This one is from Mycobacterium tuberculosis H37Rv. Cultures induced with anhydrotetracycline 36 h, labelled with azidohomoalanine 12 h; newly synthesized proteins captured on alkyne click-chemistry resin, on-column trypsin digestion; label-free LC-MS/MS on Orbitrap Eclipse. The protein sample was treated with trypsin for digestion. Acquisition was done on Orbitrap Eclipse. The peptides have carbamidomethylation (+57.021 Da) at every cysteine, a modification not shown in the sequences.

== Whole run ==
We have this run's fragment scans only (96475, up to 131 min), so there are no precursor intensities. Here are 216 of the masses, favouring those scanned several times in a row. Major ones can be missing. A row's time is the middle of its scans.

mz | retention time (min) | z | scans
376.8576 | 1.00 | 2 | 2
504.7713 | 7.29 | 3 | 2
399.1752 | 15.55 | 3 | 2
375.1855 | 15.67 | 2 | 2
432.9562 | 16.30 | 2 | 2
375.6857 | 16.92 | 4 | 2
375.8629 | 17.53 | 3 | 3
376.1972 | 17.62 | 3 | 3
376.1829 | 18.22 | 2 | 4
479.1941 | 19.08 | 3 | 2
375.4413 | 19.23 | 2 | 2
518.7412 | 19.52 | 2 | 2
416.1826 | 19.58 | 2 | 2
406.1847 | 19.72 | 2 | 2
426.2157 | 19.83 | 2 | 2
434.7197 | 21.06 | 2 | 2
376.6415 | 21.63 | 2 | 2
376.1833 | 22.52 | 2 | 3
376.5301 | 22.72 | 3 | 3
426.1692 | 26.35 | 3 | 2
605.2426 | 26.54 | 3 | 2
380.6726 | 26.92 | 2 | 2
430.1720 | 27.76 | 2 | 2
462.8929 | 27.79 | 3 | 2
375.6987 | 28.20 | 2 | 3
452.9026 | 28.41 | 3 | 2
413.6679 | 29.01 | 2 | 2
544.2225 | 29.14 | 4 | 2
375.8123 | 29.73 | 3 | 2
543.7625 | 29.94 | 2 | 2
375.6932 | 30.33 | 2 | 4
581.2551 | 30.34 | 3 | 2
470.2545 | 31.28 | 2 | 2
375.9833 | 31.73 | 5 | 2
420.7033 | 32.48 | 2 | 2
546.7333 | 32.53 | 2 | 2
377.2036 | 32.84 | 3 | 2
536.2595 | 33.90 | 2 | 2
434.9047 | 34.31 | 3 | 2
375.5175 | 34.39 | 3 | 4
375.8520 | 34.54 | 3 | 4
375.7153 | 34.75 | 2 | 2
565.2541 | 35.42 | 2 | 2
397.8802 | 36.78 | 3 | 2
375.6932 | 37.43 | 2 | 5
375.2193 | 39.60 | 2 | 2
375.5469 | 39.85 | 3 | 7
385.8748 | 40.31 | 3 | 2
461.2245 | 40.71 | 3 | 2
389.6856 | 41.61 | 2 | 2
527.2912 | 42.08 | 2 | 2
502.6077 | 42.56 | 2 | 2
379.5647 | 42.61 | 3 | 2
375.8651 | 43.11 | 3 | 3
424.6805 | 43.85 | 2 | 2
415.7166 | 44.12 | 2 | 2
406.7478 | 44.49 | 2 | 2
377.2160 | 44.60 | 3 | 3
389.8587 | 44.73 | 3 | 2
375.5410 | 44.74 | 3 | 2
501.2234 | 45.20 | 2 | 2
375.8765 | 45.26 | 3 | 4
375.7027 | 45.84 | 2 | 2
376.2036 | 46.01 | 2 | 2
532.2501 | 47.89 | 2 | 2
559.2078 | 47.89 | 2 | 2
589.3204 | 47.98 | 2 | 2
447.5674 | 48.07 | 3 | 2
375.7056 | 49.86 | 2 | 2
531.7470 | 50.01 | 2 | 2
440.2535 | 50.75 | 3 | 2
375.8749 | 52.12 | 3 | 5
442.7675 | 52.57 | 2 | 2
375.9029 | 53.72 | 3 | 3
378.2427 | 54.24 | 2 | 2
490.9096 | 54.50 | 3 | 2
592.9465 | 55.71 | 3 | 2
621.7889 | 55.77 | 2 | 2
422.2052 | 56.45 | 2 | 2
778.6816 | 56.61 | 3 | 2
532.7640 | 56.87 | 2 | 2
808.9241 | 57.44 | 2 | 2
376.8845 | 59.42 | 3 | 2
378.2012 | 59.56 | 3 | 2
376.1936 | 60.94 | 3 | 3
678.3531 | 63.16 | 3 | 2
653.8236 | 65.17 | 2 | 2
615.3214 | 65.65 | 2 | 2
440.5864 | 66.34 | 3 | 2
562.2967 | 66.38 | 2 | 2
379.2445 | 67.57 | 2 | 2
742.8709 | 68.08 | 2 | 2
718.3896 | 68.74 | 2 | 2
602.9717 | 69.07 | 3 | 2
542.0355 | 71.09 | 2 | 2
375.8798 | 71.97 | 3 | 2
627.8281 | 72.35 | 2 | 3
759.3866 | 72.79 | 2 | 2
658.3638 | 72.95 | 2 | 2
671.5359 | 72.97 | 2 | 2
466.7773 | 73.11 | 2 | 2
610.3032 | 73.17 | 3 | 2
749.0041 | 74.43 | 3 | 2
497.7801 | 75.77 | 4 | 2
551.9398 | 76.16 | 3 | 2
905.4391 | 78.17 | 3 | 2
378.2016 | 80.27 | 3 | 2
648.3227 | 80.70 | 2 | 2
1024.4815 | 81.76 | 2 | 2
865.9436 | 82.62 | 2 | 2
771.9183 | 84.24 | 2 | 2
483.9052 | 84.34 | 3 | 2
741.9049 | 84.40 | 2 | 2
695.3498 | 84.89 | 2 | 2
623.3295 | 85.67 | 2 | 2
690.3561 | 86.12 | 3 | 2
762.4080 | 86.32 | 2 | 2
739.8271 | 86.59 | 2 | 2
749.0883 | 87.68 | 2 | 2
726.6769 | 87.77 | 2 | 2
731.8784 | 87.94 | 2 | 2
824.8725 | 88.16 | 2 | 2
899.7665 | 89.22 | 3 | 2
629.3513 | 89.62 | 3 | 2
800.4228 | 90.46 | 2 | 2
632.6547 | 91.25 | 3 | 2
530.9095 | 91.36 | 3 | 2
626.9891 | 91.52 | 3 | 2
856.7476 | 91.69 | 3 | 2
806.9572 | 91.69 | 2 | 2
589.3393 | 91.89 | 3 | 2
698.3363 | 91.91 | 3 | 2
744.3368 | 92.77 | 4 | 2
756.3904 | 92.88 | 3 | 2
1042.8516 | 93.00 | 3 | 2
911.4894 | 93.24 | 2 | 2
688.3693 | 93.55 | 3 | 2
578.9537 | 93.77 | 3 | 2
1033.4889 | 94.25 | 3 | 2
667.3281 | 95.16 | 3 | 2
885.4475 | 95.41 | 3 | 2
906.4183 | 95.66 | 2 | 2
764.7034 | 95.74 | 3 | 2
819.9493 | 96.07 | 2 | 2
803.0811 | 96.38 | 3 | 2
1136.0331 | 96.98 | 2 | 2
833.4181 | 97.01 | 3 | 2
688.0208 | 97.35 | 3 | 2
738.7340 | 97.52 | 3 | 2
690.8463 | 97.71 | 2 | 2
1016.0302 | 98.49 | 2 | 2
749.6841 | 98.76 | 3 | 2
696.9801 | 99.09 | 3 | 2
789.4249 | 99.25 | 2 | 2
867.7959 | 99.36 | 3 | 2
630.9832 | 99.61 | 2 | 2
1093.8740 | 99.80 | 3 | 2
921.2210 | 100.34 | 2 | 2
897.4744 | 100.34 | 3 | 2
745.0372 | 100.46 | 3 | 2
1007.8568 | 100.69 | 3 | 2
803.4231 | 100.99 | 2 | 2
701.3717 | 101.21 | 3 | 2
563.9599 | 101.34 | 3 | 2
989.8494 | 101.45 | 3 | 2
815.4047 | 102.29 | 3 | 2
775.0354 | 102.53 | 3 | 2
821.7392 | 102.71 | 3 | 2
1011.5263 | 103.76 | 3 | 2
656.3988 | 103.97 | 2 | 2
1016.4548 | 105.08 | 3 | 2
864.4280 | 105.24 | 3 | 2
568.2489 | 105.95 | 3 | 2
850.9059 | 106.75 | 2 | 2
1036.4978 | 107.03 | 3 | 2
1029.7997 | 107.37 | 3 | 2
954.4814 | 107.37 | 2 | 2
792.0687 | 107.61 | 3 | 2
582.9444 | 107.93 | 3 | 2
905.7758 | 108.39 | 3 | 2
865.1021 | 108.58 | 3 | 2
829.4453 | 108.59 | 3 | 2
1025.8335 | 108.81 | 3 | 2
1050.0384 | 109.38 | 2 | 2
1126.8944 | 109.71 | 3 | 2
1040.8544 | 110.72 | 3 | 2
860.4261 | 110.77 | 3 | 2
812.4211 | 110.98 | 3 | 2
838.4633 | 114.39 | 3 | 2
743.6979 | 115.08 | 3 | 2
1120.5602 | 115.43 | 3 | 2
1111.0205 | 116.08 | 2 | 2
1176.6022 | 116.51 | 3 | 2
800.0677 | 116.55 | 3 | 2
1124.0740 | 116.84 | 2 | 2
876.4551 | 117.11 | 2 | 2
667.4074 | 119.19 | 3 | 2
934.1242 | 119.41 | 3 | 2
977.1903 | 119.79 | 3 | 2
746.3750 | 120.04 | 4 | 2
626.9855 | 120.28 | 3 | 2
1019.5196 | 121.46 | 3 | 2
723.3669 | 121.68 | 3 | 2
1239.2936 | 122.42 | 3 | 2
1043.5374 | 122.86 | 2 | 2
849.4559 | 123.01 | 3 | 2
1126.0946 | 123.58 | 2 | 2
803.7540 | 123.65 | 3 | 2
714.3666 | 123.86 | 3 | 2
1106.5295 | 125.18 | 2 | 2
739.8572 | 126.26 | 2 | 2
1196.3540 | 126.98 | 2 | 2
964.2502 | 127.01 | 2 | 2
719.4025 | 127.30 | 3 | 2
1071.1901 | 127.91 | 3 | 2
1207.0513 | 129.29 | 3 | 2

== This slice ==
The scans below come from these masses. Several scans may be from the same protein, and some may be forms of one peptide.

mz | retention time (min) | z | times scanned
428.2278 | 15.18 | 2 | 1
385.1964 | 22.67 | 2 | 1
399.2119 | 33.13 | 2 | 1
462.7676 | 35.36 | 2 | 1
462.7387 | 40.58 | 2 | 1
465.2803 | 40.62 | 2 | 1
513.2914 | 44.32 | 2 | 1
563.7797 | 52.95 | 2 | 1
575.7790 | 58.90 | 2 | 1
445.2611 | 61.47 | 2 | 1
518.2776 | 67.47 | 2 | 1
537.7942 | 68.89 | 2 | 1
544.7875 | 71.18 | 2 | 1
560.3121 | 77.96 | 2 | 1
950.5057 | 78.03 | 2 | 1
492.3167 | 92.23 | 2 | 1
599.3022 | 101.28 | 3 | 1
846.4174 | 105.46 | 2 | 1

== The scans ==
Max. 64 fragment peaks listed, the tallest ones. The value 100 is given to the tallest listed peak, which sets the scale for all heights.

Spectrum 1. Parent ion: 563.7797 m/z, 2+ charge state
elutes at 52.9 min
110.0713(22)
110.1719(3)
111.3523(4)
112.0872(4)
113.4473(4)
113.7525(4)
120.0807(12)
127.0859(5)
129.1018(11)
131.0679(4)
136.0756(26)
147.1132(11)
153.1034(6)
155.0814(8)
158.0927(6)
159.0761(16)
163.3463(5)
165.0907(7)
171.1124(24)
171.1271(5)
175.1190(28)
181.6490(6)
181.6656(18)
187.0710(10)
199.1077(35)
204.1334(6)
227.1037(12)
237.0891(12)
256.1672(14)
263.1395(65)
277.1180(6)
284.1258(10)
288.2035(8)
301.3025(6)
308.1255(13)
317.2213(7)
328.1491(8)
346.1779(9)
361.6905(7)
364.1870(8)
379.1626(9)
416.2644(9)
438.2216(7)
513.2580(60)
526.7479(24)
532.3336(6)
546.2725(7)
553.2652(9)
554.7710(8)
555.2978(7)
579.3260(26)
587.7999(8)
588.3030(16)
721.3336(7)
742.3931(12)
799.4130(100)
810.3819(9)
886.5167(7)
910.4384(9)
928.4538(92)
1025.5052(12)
Sequence: TPEGYYQIR
Confidence in the match: 0.99
Fragment ions: Imm-R-NH3 at 112.09 | Imm-Y at 136.08 | y1-NH3 at 158.09 | int(EG-CO) at 159.08 | a2 at 171.11 | y1 at 175.12 | int(EG) at 187.07 | b2 at 199.11 | int(PE) at 227.10 | int(PEG) at 284.13 | y2 at 288.20 | b3 at 328.15 | y3 at 416.26 | y8^2 at 513.26 | precursor-H2O^2 at 554.77 | y4 at 579.33 | y5 at 742.39 | y6 at 799.41 | y7-H2O at 910.44 | y7 at 928.45 | y8 at 1025.51

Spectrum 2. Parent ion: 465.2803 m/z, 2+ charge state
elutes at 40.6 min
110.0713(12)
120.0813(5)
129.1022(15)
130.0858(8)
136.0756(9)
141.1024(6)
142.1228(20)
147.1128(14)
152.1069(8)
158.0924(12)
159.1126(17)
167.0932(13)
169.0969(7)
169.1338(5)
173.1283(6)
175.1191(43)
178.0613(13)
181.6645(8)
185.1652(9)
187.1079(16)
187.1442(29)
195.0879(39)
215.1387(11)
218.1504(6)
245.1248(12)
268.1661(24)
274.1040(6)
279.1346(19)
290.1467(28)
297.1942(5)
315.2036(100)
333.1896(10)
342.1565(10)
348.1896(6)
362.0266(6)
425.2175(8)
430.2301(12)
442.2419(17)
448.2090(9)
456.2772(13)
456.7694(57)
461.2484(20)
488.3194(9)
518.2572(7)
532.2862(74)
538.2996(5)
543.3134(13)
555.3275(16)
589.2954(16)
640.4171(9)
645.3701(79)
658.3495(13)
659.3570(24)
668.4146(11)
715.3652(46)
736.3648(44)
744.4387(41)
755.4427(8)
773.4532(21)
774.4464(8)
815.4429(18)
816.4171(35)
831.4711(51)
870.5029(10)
Sequence: RGVEIISR
Confidence in the match: 0.99
Fragment ions: y1-NH3 at 158.09 | y1 at 175.12 | y2-NH3 at 245.12 | b4-NH3 at 425.22 | b4 at 442.24 | precursor-H2O^2 at 456.28 | precursor-NH3^2 at 456.77 | y4 at 488.32 | b5-NH3 at 538.30 | b5 at 555.33 | a6 at 640.42 | b6 at 668.41 | b7 at 755.44 | y7 at 773.45
Likely interfering peptide: LTGDIDPAK, 2+, precursor 465.25. Ions: y1 at 147.11 | b2 at 215.14 | y2 at 218.15 | y3 at 315.20 | y4 at 430.23 | y5 at 543.31 | y7 at 715.37 | y8 at 816.42

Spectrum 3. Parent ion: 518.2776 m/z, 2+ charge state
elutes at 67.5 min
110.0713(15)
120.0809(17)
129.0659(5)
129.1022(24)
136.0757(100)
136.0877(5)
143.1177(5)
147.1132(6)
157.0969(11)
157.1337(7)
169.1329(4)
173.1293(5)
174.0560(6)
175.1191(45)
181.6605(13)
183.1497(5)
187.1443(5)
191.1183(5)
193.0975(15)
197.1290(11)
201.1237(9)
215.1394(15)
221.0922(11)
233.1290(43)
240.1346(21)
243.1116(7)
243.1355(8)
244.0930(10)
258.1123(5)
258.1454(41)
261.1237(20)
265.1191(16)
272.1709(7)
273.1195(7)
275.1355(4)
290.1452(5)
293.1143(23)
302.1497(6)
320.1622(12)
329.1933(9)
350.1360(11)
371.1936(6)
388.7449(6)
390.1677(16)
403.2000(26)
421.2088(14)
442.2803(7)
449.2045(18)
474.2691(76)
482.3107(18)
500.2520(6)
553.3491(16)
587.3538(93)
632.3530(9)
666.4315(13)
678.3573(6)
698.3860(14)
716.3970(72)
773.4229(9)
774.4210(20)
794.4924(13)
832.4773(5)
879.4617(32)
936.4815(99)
Sequence: VGYEIALDR
Confidence in the match: 0.99
Fragment ions: a2 at 129.10 | Imm-Y at 136.08 | b2 at 157.10 | y1 at 175.12 | int(GY-CO) at 193.10 | int(GY) at 221.09 | int(YE-CO) at 265.12 | y2-NH3 at 273.12 | y2 at 290.15 | int(YE) at 293.11 | b3-H2O at 302.15 | b3 at 320.16 | int(GYE) at 350.14 | a4 at 421.21 | b4 at 449.20 | y4 at 474.27 | y5 at 587.35 | y6-H2O at 698.39 | y6 at 716.40 | y7 at 879.46 | y8 at 936.48
Likely interfering peptide: LEQLAPLPR, 2+, precursor 518.81. Ions: b2 at 243.14 | y2 at 272.17 | b3 at 371.19 | y4 at 482.31 | y5 at 553.35 | y6 at 666.43 | y7 at 794.49

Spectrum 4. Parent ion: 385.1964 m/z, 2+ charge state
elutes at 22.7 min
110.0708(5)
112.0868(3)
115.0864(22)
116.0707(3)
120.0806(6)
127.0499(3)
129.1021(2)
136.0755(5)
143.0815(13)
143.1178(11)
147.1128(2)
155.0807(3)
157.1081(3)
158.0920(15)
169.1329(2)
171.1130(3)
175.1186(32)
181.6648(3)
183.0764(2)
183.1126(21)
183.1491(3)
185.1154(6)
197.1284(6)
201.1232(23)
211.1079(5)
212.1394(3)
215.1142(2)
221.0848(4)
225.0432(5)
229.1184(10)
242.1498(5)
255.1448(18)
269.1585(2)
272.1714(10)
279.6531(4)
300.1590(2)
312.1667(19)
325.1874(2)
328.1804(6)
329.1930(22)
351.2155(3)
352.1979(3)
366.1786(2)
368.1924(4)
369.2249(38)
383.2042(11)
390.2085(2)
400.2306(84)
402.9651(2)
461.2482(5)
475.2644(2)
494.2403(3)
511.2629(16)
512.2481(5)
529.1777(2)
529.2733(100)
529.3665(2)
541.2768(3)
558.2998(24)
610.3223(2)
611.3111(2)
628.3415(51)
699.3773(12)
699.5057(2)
Sequence: EVGDPPR
Confidence in the match: 0.95
Fragment ions: Imm-R-NH3 at 112.09 | y1-H2O at 157.11 | y1-NH3 at 158.09 | y1 at 175.12 | a2 at 201.12 | b2-H2O at 211.11 | b2 at 229.12 | y2-NH3 at 255.14 | y2 at 272.17 | y3-H2O at 351.22 | y3-NH3 at 352.20 | y3 at 369.22 | y5 at 541.28
Likely interfering peptide: AAVEAGPR, 2+, precursor 385.71. Ions: b2 at 143.08 | b3 at 242.15 | y3 at 329.19 | y4 at 400.23 | y5 at 529.27 | y6 at 628.34 | y7 at 699.38

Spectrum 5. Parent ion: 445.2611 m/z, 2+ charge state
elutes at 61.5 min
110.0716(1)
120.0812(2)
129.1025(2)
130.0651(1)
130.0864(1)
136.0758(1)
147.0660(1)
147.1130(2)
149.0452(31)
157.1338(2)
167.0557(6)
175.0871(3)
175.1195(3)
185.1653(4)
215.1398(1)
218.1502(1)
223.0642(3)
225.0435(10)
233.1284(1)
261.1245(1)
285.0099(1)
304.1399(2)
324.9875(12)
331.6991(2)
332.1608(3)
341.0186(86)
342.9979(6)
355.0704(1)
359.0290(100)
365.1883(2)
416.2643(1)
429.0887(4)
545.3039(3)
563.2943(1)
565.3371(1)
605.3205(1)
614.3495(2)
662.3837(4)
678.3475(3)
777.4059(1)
Sequence: GGIPYAIAK
Confidence in the match: 0.90
Fragment ions: y1-H2O at 129.10 | y1-NH3 at 130.09 | Imm-Y at 136.08 | y1 at 147.11 | y2 at 218.15 | y6^2 at 331.70 | y5 at 565.34 | y6 at 662.38

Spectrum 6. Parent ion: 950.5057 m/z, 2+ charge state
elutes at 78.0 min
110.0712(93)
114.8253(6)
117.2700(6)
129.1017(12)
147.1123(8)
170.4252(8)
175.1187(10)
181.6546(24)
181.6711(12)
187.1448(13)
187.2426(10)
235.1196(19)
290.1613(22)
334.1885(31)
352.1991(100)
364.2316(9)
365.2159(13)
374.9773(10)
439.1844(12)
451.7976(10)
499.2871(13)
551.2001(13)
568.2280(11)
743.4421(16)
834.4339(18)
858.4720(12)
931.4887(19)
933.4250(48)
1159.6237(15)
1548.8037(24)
Sequence: no confident match

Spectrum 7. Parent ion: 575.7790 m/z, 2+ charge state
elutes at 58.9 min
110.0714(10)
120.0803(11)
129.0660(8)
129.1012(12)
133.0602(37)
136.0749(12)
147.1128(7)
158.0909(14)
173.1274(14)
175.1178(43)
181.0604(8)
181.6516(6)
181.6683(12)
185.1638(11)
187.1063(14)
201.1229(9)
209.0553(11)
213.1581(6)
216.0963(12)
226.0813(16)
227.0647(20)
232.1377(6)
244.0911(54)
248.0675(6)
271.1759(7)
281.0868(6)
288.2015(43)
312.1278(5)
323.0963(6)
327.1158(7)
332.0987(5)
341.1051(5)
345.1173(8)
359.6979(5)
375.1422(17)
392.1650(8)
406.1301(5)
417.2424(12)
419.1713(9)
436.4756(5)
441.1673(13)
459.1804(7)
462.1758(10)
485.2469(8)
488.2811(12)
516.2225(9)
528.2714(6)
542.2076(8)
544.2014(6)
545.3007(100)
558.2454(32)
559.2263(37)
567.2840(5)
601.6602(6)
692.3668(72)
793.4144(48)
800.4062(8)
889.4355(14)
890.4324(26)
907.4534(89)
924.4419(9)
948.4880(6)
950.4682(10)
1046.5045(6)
Sequence: DQNTFGAELR
Confidence in the match: 0.99
Fragment ions: Imm-F at 120.08 | int(GA) at 129.07 | y1-NH3 at 158.09 | y1 at 175.12 | a2 at 216.10 | b2-H2O at 226.08 | b2-NH3 at 227.06 | b2 at 244.09 | y2-NH3 at 271.18 | y2 at 288.20 | b3-NH3 at 341.11 | y3 at 417.24 | b4-H2O at 441.17 | b4 at 459.18 | y4 at 488.28 | y5-NH3 at 528.27 | y5 at 545.30 | y6 at 692.37 | y7 at 793.41 | y8-NH3 at 890.43 | y8 at 907.45

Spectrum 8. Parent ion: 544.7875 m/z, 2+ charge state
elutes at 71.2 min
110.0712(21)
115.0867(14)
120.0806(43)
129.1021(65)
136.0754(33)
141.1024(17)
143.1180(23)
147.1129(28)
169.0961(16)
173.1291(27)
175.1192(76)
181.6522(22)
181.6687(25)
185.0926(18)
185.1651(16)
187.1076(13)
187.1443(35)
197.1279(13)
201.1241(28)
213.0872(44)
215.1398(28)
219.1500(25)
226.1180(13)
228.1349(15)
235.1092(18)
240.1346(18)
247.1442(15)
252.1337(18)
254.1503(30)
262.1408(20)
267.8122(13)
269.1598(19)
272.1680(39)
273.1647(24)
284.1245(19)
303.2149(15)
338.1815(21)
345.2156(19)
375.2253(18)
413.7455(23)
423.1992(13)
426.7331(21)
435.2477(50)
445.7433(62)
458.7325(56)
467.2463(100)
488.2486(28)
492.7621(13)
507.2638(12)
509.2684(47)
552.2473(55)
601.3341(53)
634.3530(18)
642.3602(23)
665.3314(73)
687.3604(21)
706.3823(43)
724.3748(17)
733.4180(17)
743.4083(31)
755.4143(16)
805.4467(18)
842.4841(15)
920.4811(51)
Sequence: APDVSIMIDK
Confidence in the match: 0.99
Fragment ions: y1-H2O at 129.10 | a2 at 141.10 | y1 at 147.11 | b2 at 169.10 | y2 at 262.14 | b3 at 284.12 | y3 at 375.23 | y4-H2O at 488.25 | y9^2 at 509.27 | y5-H2O at 601.33 | y6 at 706.38 | y7 at 805.45 | y8 at 920.48

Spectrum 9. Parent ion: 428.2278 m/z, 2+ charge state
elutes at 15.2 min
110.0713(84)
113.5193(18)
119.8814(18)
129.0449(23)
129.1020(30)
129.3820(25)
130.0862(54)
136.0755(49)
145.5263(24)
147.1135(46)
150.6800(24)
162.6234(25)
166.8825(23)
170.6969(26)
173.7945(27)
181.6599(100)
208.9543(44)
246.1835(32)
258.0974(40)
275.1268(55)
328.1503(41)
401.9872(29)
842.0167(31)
Sequence: HHATYVK
Confidence in the match: 0.95
Fragment ions: Imm-H at 110.07 | y1-H2O at 129.10 | y1-NH3 at 130.09 | Imm-Y at 136.08 | y1 at 147.11 | y2 at 246.18 | b2 at 275.13 | b3-H2O at 328.15

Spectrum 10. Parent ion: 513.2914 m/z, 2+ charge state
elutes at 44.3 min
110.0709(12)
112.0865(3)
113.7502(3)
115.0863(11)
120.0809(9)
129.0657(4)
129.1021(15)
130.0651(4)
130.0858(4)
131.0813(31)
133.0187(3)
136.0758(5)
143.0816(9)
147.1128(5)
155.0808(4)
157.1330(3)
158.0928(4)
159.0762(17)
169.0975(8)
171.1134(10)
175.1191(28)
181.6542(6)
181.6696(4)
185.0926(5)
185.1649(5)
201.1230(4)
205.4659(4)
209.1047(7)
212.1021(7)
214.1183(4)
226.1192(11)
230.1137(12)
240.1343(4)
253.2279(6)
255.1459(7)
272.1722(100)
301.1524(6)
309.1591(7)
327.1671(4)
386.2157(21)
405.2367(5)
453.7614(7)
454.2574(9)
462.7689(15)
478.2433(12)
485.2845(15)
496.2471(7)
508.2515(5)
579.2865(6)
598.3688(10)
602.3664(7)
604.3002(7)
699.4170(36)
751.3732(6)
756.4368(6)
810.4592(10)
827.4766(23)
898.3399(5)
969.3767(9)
Sequence: TPQTLVGGPR
Confidence in the match: 0.99
Fragment ions: Imm-R-NH3 at 112.09 | int(GP) at 155.08 | y1-NH3 at 158.09 | a2 at 171.11 | y1 at 175.12 | int(GGP) at 212.10 | int(VGG) at 214.12 | int(PQ) at 226.12 | int(QT) at 230.11 | y2-NH3 at 255.15 | y2 at 272.17 | b3-H2O at 309.16 | b3 at 327.17 | y4 at 386.22 | y8-H2O^2 at 405.24 | y9-H2O^2 at 453.76 | y9-NH3^2 at 454.26 | y9^2 at 462.77 | y5 at 485.28 | y6 at 598.37 | y7 at 699.42 | y8 at 827.48

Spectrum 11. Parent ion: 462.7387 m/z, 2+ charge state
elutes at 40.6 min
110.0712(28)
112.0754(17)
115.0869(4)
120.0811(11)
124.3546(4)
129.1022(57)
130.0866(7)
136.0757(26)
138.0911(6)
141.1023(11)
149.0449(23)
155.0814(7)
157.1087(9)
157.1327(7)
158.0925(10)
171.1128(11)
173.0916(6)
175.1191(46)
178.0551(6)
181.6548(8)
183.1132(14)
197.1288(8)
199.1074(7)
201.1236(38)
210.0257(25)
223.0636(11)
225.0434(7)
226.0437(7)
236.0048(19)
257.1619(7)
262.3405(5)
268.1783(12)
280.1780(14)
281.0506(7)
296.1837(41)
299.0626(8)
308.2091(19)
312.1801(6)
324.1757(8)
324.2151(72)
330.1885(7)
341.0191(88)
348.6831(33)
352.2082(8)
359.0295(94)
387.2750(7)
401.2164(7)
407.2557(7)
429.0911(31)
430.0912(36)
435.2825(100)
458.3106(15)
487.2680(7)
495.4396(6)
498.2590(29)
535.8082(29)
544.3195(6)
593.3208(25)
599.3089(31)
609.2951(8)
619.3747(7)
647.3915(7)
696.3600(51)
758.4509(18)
Sequence: EVPTWHR
Confidence in the match: 0.99
Fragment ions: Imm-H at 110.07 | y1-H2O at 157.11 | y1-NH3 at 158.09 | y1 at 175.12 | a2 at 201.12 | y2 at 312.18 | y5^2 at 348.68 | y3 at 498.26 | y4 at 599.31 | y5 at 696.36

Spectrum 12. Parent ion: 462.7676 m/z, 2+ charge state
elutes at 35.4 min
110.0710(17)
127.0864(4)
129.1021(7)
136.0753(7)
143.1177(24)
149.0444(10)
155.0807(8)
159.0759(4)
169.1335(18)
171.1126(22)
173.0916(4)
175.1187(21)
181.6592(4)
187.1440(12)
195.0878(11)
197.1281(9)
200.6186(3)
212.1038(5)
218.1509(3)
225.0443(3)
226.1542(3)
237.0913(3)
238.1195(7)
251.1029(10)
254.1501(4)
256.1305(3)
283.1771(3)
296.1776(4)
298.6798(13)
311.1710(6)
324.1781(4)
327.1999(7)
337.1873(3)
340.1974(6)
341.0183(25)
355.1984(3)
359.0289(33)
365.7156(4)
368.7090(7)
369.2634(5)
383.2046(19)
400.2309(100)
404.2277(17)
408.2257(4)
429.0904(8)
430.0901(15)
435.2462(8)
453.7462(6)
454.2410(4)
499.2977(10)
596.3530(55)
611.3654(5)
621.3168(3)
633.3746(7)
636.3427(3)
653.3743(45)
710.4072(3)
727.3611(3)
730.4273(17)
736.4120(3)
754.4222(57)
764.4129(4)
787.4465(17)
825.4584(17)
Sequence: VATGPVPGAR
Confidence in the match: 0.99
Fragment ions: int(GP-CO) at 127.09 | a2 at 143.12 | int(GP) at 155.08 | int(TG) at 159.08 | int(PV-CO) at 169.13 | b2 at 171.11 | int(AT) at 173.09 | y1 at 175.12 | int(PV) at 197.13 | int(TGP-H2O) at 238.12 | b3-H2O at 254.15 | int(TGP) at 256.13 | y6^2 at 298.68 | b4-H2O at 311.17 | int(TGPV) at 355.20 | y8-H2O^2 at 368.71 | y4-NH3 at 383.20 | y4 at 400.23 | y9-H2O^2 at 404.23 | b5-H2O at 408.23 | y5 at 499.30 | y6 at 596.35 | y7-NH3 at 636.34 | y7 at 653.37 | y8-H2O at 736.41 | y8 at 754.42 | y9 at 825.46

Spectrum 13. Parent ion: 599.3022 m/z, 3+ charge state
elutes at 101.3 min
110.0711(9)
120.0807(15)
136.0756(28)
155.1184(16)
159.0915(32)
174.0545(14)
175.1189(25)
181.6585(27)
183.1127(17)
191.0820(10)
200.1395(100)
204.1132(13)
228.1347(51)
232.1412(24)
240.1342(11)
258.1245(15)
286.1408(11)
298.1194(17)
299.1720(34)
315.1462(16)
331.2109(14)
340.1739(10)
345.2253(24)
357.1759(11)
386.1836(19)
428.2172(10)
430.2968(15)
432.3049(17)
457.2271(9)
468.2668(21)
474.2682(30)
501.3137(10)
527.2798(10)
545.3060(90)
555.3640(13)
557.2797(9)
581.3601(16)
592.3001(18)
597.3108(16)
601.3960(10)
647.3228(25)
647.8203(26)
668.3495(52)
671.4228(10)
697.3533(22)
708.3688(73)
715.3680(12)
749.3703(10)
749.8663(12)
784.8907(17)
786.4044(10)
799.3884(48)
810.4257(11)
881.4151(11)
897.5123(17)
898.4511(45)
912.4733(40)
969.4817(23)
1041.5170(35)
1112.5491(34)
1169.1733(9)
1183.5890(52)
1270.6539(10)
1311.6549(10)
Sequence: NLAWQAAELMAEHVGR
Confidence in the match: 0.99
Fragment ions: Imm-H at 110.07 | Imm-W at 159.09 | y1 at 175.12 | a2 at 200.14 | b2 at 228.13 | y2 at 232.14 | int(AW) at 258.12 | b3 at 299.17 | int(WQ) at 315.15 | y3 at 331.21 | int(AWQ) at 386.18 | y4 at 468.27 | y11^2 at 592.30 | y5 at 597.31 | y12-H2O^2 at 647.32 | y12-NH3^2 at 647.82 | y6 at 668.35 | y13^2 at 749.37 | y13^2 isotope at 749.87 | y14^2 at 784.89 | y7 at 799.39 | precursor^2 at 898.45 | y8 at 912.47 | y9 at 1041.52 | y10 at 1112.55 | y11 at 1183.59 | y12 at 1311.65

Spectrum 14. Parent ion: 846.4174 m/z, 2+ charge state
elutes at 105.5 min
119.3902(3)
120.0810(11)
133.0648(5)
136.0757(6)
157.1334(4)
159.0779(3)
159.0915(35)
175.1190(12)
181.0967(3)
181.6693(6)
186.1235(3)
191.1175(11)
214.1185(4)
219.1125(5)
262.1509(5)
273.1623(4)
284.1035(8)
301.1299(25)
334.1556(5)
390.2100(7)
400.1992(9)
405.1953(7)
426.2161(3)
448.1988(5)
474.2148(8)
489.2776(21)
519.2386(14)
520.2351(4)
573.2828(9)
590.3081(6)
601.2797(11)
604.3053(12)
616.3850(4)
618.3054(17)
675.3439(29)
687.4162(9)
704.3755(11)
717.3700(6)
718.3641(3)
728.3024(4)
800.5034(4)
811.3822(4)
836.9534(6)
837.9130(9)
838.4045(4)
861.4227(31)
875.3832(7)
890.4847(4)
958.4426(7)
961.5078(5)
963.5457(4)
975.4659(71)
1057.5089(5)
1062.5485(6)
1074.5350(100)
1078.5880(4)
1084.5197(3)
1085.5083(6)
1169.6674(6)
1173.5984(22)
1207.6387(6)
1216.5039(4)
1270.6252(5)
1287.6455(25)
Sequence: AFWNVVNWADVQSR
Confidence in the match: 0.99
Fragment ions: Imm-F at 120.08 | Imm-W at 159.09 | y1 at 175.12 | int(NV-CO) at 186.12 | a2 at 191.12 | int(NV) at 214.12 | b2 at 219.11 | y2 at 262.15 | int(WN) at 301.13 | int(FW) at 334.16 | y3 at 390.21 | int(WNV) at 400.20 | b3 at 405.20 | int(FWN) at 448.20 | y4 at 489.28 | b4 at 519.24 | a5 at 590.31 | b5-NH3 at 601.28 | y5 at 604.31 | b5 at 618.31 | y6 at 675.34 | b6 at 717.37 | precursor-NH3^2 at 837.91 | y7 at 861.42 | y8-NH3 at 958.44 | y8 at 975.47 | y9-NH3 at 1057.51 | y9 at 1074.54 | y10 at 1173.60 | y11-NH3 at 1270.63 | y11 at 1287.65

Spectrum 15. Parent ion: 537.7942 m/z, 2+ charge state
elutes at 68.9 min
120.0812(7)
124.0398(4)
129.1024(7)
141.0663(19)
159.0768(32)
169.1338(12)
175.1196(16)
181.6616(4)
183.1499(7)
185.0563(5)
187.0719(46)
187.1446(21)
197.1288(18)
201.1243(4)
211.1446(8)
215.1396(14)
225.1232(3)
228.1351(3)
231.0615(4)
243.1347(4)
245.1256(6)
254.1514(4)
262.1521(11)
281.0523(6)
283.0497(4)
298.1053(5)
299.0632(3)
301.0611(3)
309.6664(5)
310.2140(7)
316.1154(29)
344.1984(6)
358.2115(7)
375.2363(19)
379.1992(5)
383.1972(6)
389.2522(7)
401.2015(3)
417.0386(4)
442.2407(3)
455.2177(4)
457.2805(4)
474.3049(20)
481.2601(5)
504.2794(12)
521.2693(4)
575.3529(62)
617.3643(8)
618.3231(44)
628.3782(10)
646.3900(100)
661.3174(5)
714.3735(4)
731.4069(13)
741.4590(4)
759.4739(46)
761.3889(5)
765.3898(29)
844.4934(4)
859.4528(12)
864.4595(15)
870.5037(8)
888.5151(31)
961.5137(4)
Sequence: GEELATVLSR
Confidence in the match: 0.99
Fragment ions: a2 at 159.08 | y1 at 175.12 | b2 at 187.07 | int(TV) at 201.12 | int(EL-CO) at 215.14 | int(EL-H2O) at 225.12 | int(EL) at 243.13 | y2-NH3 at 245.13 | y2 at 262.15 | b3-H2O at 298.11 | b3 at 316.12 | y3-NH3 at 358.21 | y3 at 375.24 | y4-NH3 at 457.28 | y4 at 474.30 | y5 at 575.35 | y6-H2O at 628.38 | y6 at 646.39 | y7-H2O at 741.46 | y7 at 759.47 | y8-H2O at 870.50 | y8 at 888.52
Likely interfering peptide: LPVFPSATSR, 2+, precursor 537.80. Ions: b2 at 211.14 | b3 at 310.21 | y5 at 521.27 | y6 at 618.32 | y7 at 765.39 | y8 at 864.46 | y9 at 961.51

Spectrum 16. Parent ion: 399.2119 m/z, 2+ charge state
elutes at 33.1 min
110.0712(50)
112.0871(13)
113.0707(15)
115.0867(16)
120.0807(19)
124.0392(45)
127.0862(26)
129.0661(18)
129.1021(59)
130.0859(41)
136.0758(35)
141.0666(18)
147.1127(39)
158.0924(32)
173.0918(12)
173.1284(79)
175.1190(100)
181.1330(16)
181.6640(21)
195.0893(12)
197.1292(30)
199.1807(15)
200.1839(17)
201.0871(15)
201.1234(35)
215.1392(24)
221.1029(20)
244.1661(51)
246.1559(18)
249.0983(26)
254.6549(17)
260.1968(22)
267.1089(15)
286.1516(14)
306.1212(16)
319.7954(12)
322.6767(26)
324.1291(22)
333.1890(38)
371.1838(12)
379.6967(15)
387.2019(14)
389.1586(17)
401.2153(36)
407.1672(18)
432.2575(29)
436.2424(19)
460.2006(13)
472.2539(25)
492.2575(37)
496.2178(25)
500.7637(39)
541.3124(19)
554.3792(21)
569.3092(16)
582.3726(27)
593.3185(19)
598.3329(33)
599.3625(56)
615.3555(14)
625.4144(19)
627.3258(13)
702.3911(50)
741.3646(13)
Sequence: no confident match

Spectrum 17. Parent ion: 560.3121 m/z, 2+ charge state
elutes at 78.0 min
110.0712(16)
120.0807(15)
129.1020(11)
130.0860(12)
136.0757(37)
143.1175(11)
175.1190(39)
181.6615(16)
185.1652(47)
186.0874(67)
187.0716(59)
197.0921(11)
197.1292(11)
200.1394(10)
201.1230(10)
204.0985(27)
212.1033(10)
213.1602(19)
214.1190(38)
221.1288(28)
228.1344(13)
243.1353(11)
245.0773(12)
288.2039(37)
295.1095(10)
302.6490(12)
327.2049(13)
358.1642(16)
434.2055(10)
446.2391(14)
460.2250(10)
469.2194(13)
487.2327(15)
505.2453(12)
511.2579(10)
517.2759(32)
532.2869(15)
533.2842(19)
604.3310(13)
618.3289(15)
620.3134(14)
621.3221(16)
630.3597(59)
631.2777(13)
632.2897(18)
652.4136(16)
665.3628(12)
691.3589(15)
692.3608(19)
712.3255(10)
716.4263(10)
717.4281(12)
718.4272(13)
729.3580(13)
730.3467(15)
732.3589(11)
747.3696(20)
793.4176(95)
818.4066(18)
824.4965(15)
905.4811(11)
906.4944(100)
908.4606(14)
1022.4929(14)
Sequence: VNLYLAVGDR
Confidence in the match: 0.99
Fragment ions: Imm-Y at 136.08 | y1 at 175.12 | b2-NH3 at 197.09 | b2 at 214.12 | int(AVG) at 228.13 | b3 at 327.20 | y4 at 446.24 | y5 at 517.28 | y6 at 630.36 | y7 at 793.42 | y8 at 906.49
Likely interfering peptide: LVLTASGGPFR, 2+, precursor 559.32. Ions: b2 at 213.16 | y5 at 533.28 | y6 at 620.31 | y7 at 691.36 | y9 at 905.48

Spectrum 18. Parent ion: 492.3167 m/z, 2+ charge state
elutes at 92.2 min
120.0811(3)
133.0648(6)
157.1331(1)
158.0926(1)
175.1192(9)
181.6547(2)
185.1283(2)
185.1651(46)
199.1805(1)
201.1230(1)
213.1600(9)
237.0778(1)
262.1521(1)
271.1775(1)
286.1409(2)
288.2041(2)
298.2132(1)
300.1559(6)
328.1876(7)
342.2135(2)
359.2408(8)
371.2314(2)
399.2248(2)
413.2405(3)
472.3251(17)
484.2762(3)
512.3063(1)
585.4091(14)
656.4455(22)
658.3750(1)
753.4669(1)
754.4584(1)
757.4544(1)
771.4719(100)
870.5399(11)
Sequence: LVDALIALR
Confidence in the match: 0.99
Fragment ions: int(AL-CO) at 157.13 | y1-NH3 at 158.09 | y1 at 175.12 | int(AL) at 185.13 | a2 at 185.17 | b2 at 213.16 | y2-NH3 at 271.18 | int(VDA) at 286.14 | y2 at 288.20 | int(ALI) at 298.21 | int(DAL) at 300.16 | b3 at 328.19 | y3-NH3 at 342.21 | y3 at 359.24 | a4 at 371.23 | b4 at 399.22 | int(DALI) at 413.24 | y4 at 472.33 | b5 at 512.31 | y5 at 585.41 | y6 at 656.45 | y7-H2O at 753.47 | y7 at 771.47 | y8 at 870.54

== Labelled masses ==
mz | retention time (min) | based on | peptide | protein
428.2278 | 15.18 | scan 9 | HHATYVK | sodB
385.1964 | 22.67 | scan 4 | EVGDPPR | ispE
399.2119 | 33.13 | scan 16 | no label | -
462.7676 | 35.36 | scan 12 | VATGPVPGAR | ispE
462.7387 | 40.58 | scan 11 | EVPTWHR | higA1
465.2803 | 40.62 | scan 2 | RGVEIISR | Rv1312
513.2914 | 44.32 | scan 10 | TPQTLVGGPR | icl2 (or a close relative)
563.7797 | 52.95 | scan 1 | TPEGYYQIR | icl2 (or a close relative)
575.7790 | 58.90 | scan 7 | DQNTFGAELR | icl2 (or a close relative)
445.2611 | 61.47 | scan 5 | GGIPYAIAK | icl2 (or a close relative)
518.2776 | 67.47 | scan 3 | VGYEIALDR | Rv1312
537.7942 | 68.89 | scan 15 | GEELATVLSR | ispE
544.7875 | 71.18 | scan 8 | APDVSIMIDK | ispE
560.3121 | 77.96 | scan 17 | VNLYLAVGDR | ispE
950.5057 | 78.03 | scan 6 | no label | -
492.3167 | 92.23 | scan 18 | LVDALIALR | higA1
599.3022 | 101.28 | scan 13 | NLAWQAAELMAEHVGR | ispE
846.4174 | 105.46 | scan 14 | AFWNVVNWADVQSR | sodB

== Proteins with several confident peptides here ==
- Scans 1, 5, 7 and 10: 4 peptides of Isocitrate lyase 2 (icl2, Q8VJU4). These scans cover residues 428-445, 564-573 and 675-684 of its 766 residues. Each could also come from a close relative.
- Scans 2 and 3: 2 peptides of Uncharacterized protein Rv1312 (Rv1312, P9WM29). These scans cover residues 80-87 and 116-124 of its 147 residues.
- Scans 4, 8, 12, 13, 15 and 17: 6 peptides of 4-diphosphocytidyl-2-C-methyl-D-erythritol kinase (ispE, P9WKG7). These scans cover residues 26-35, 82-107, 168-177, 205-211 and 301-310 of its 318 residues.
- Scans 9 and 14: 2 peptides of Superoxide dismutase [Fe] (sodB, P9WGE7). These scans cover residues 32-38 and 180-193 of its 207 residues.
- Scans 11 and 18: 2 peptides of Antitoxin HigA1 (higA1, P9WJA7). These scans cover residues 38-46 and 104-110 of its 149 residues.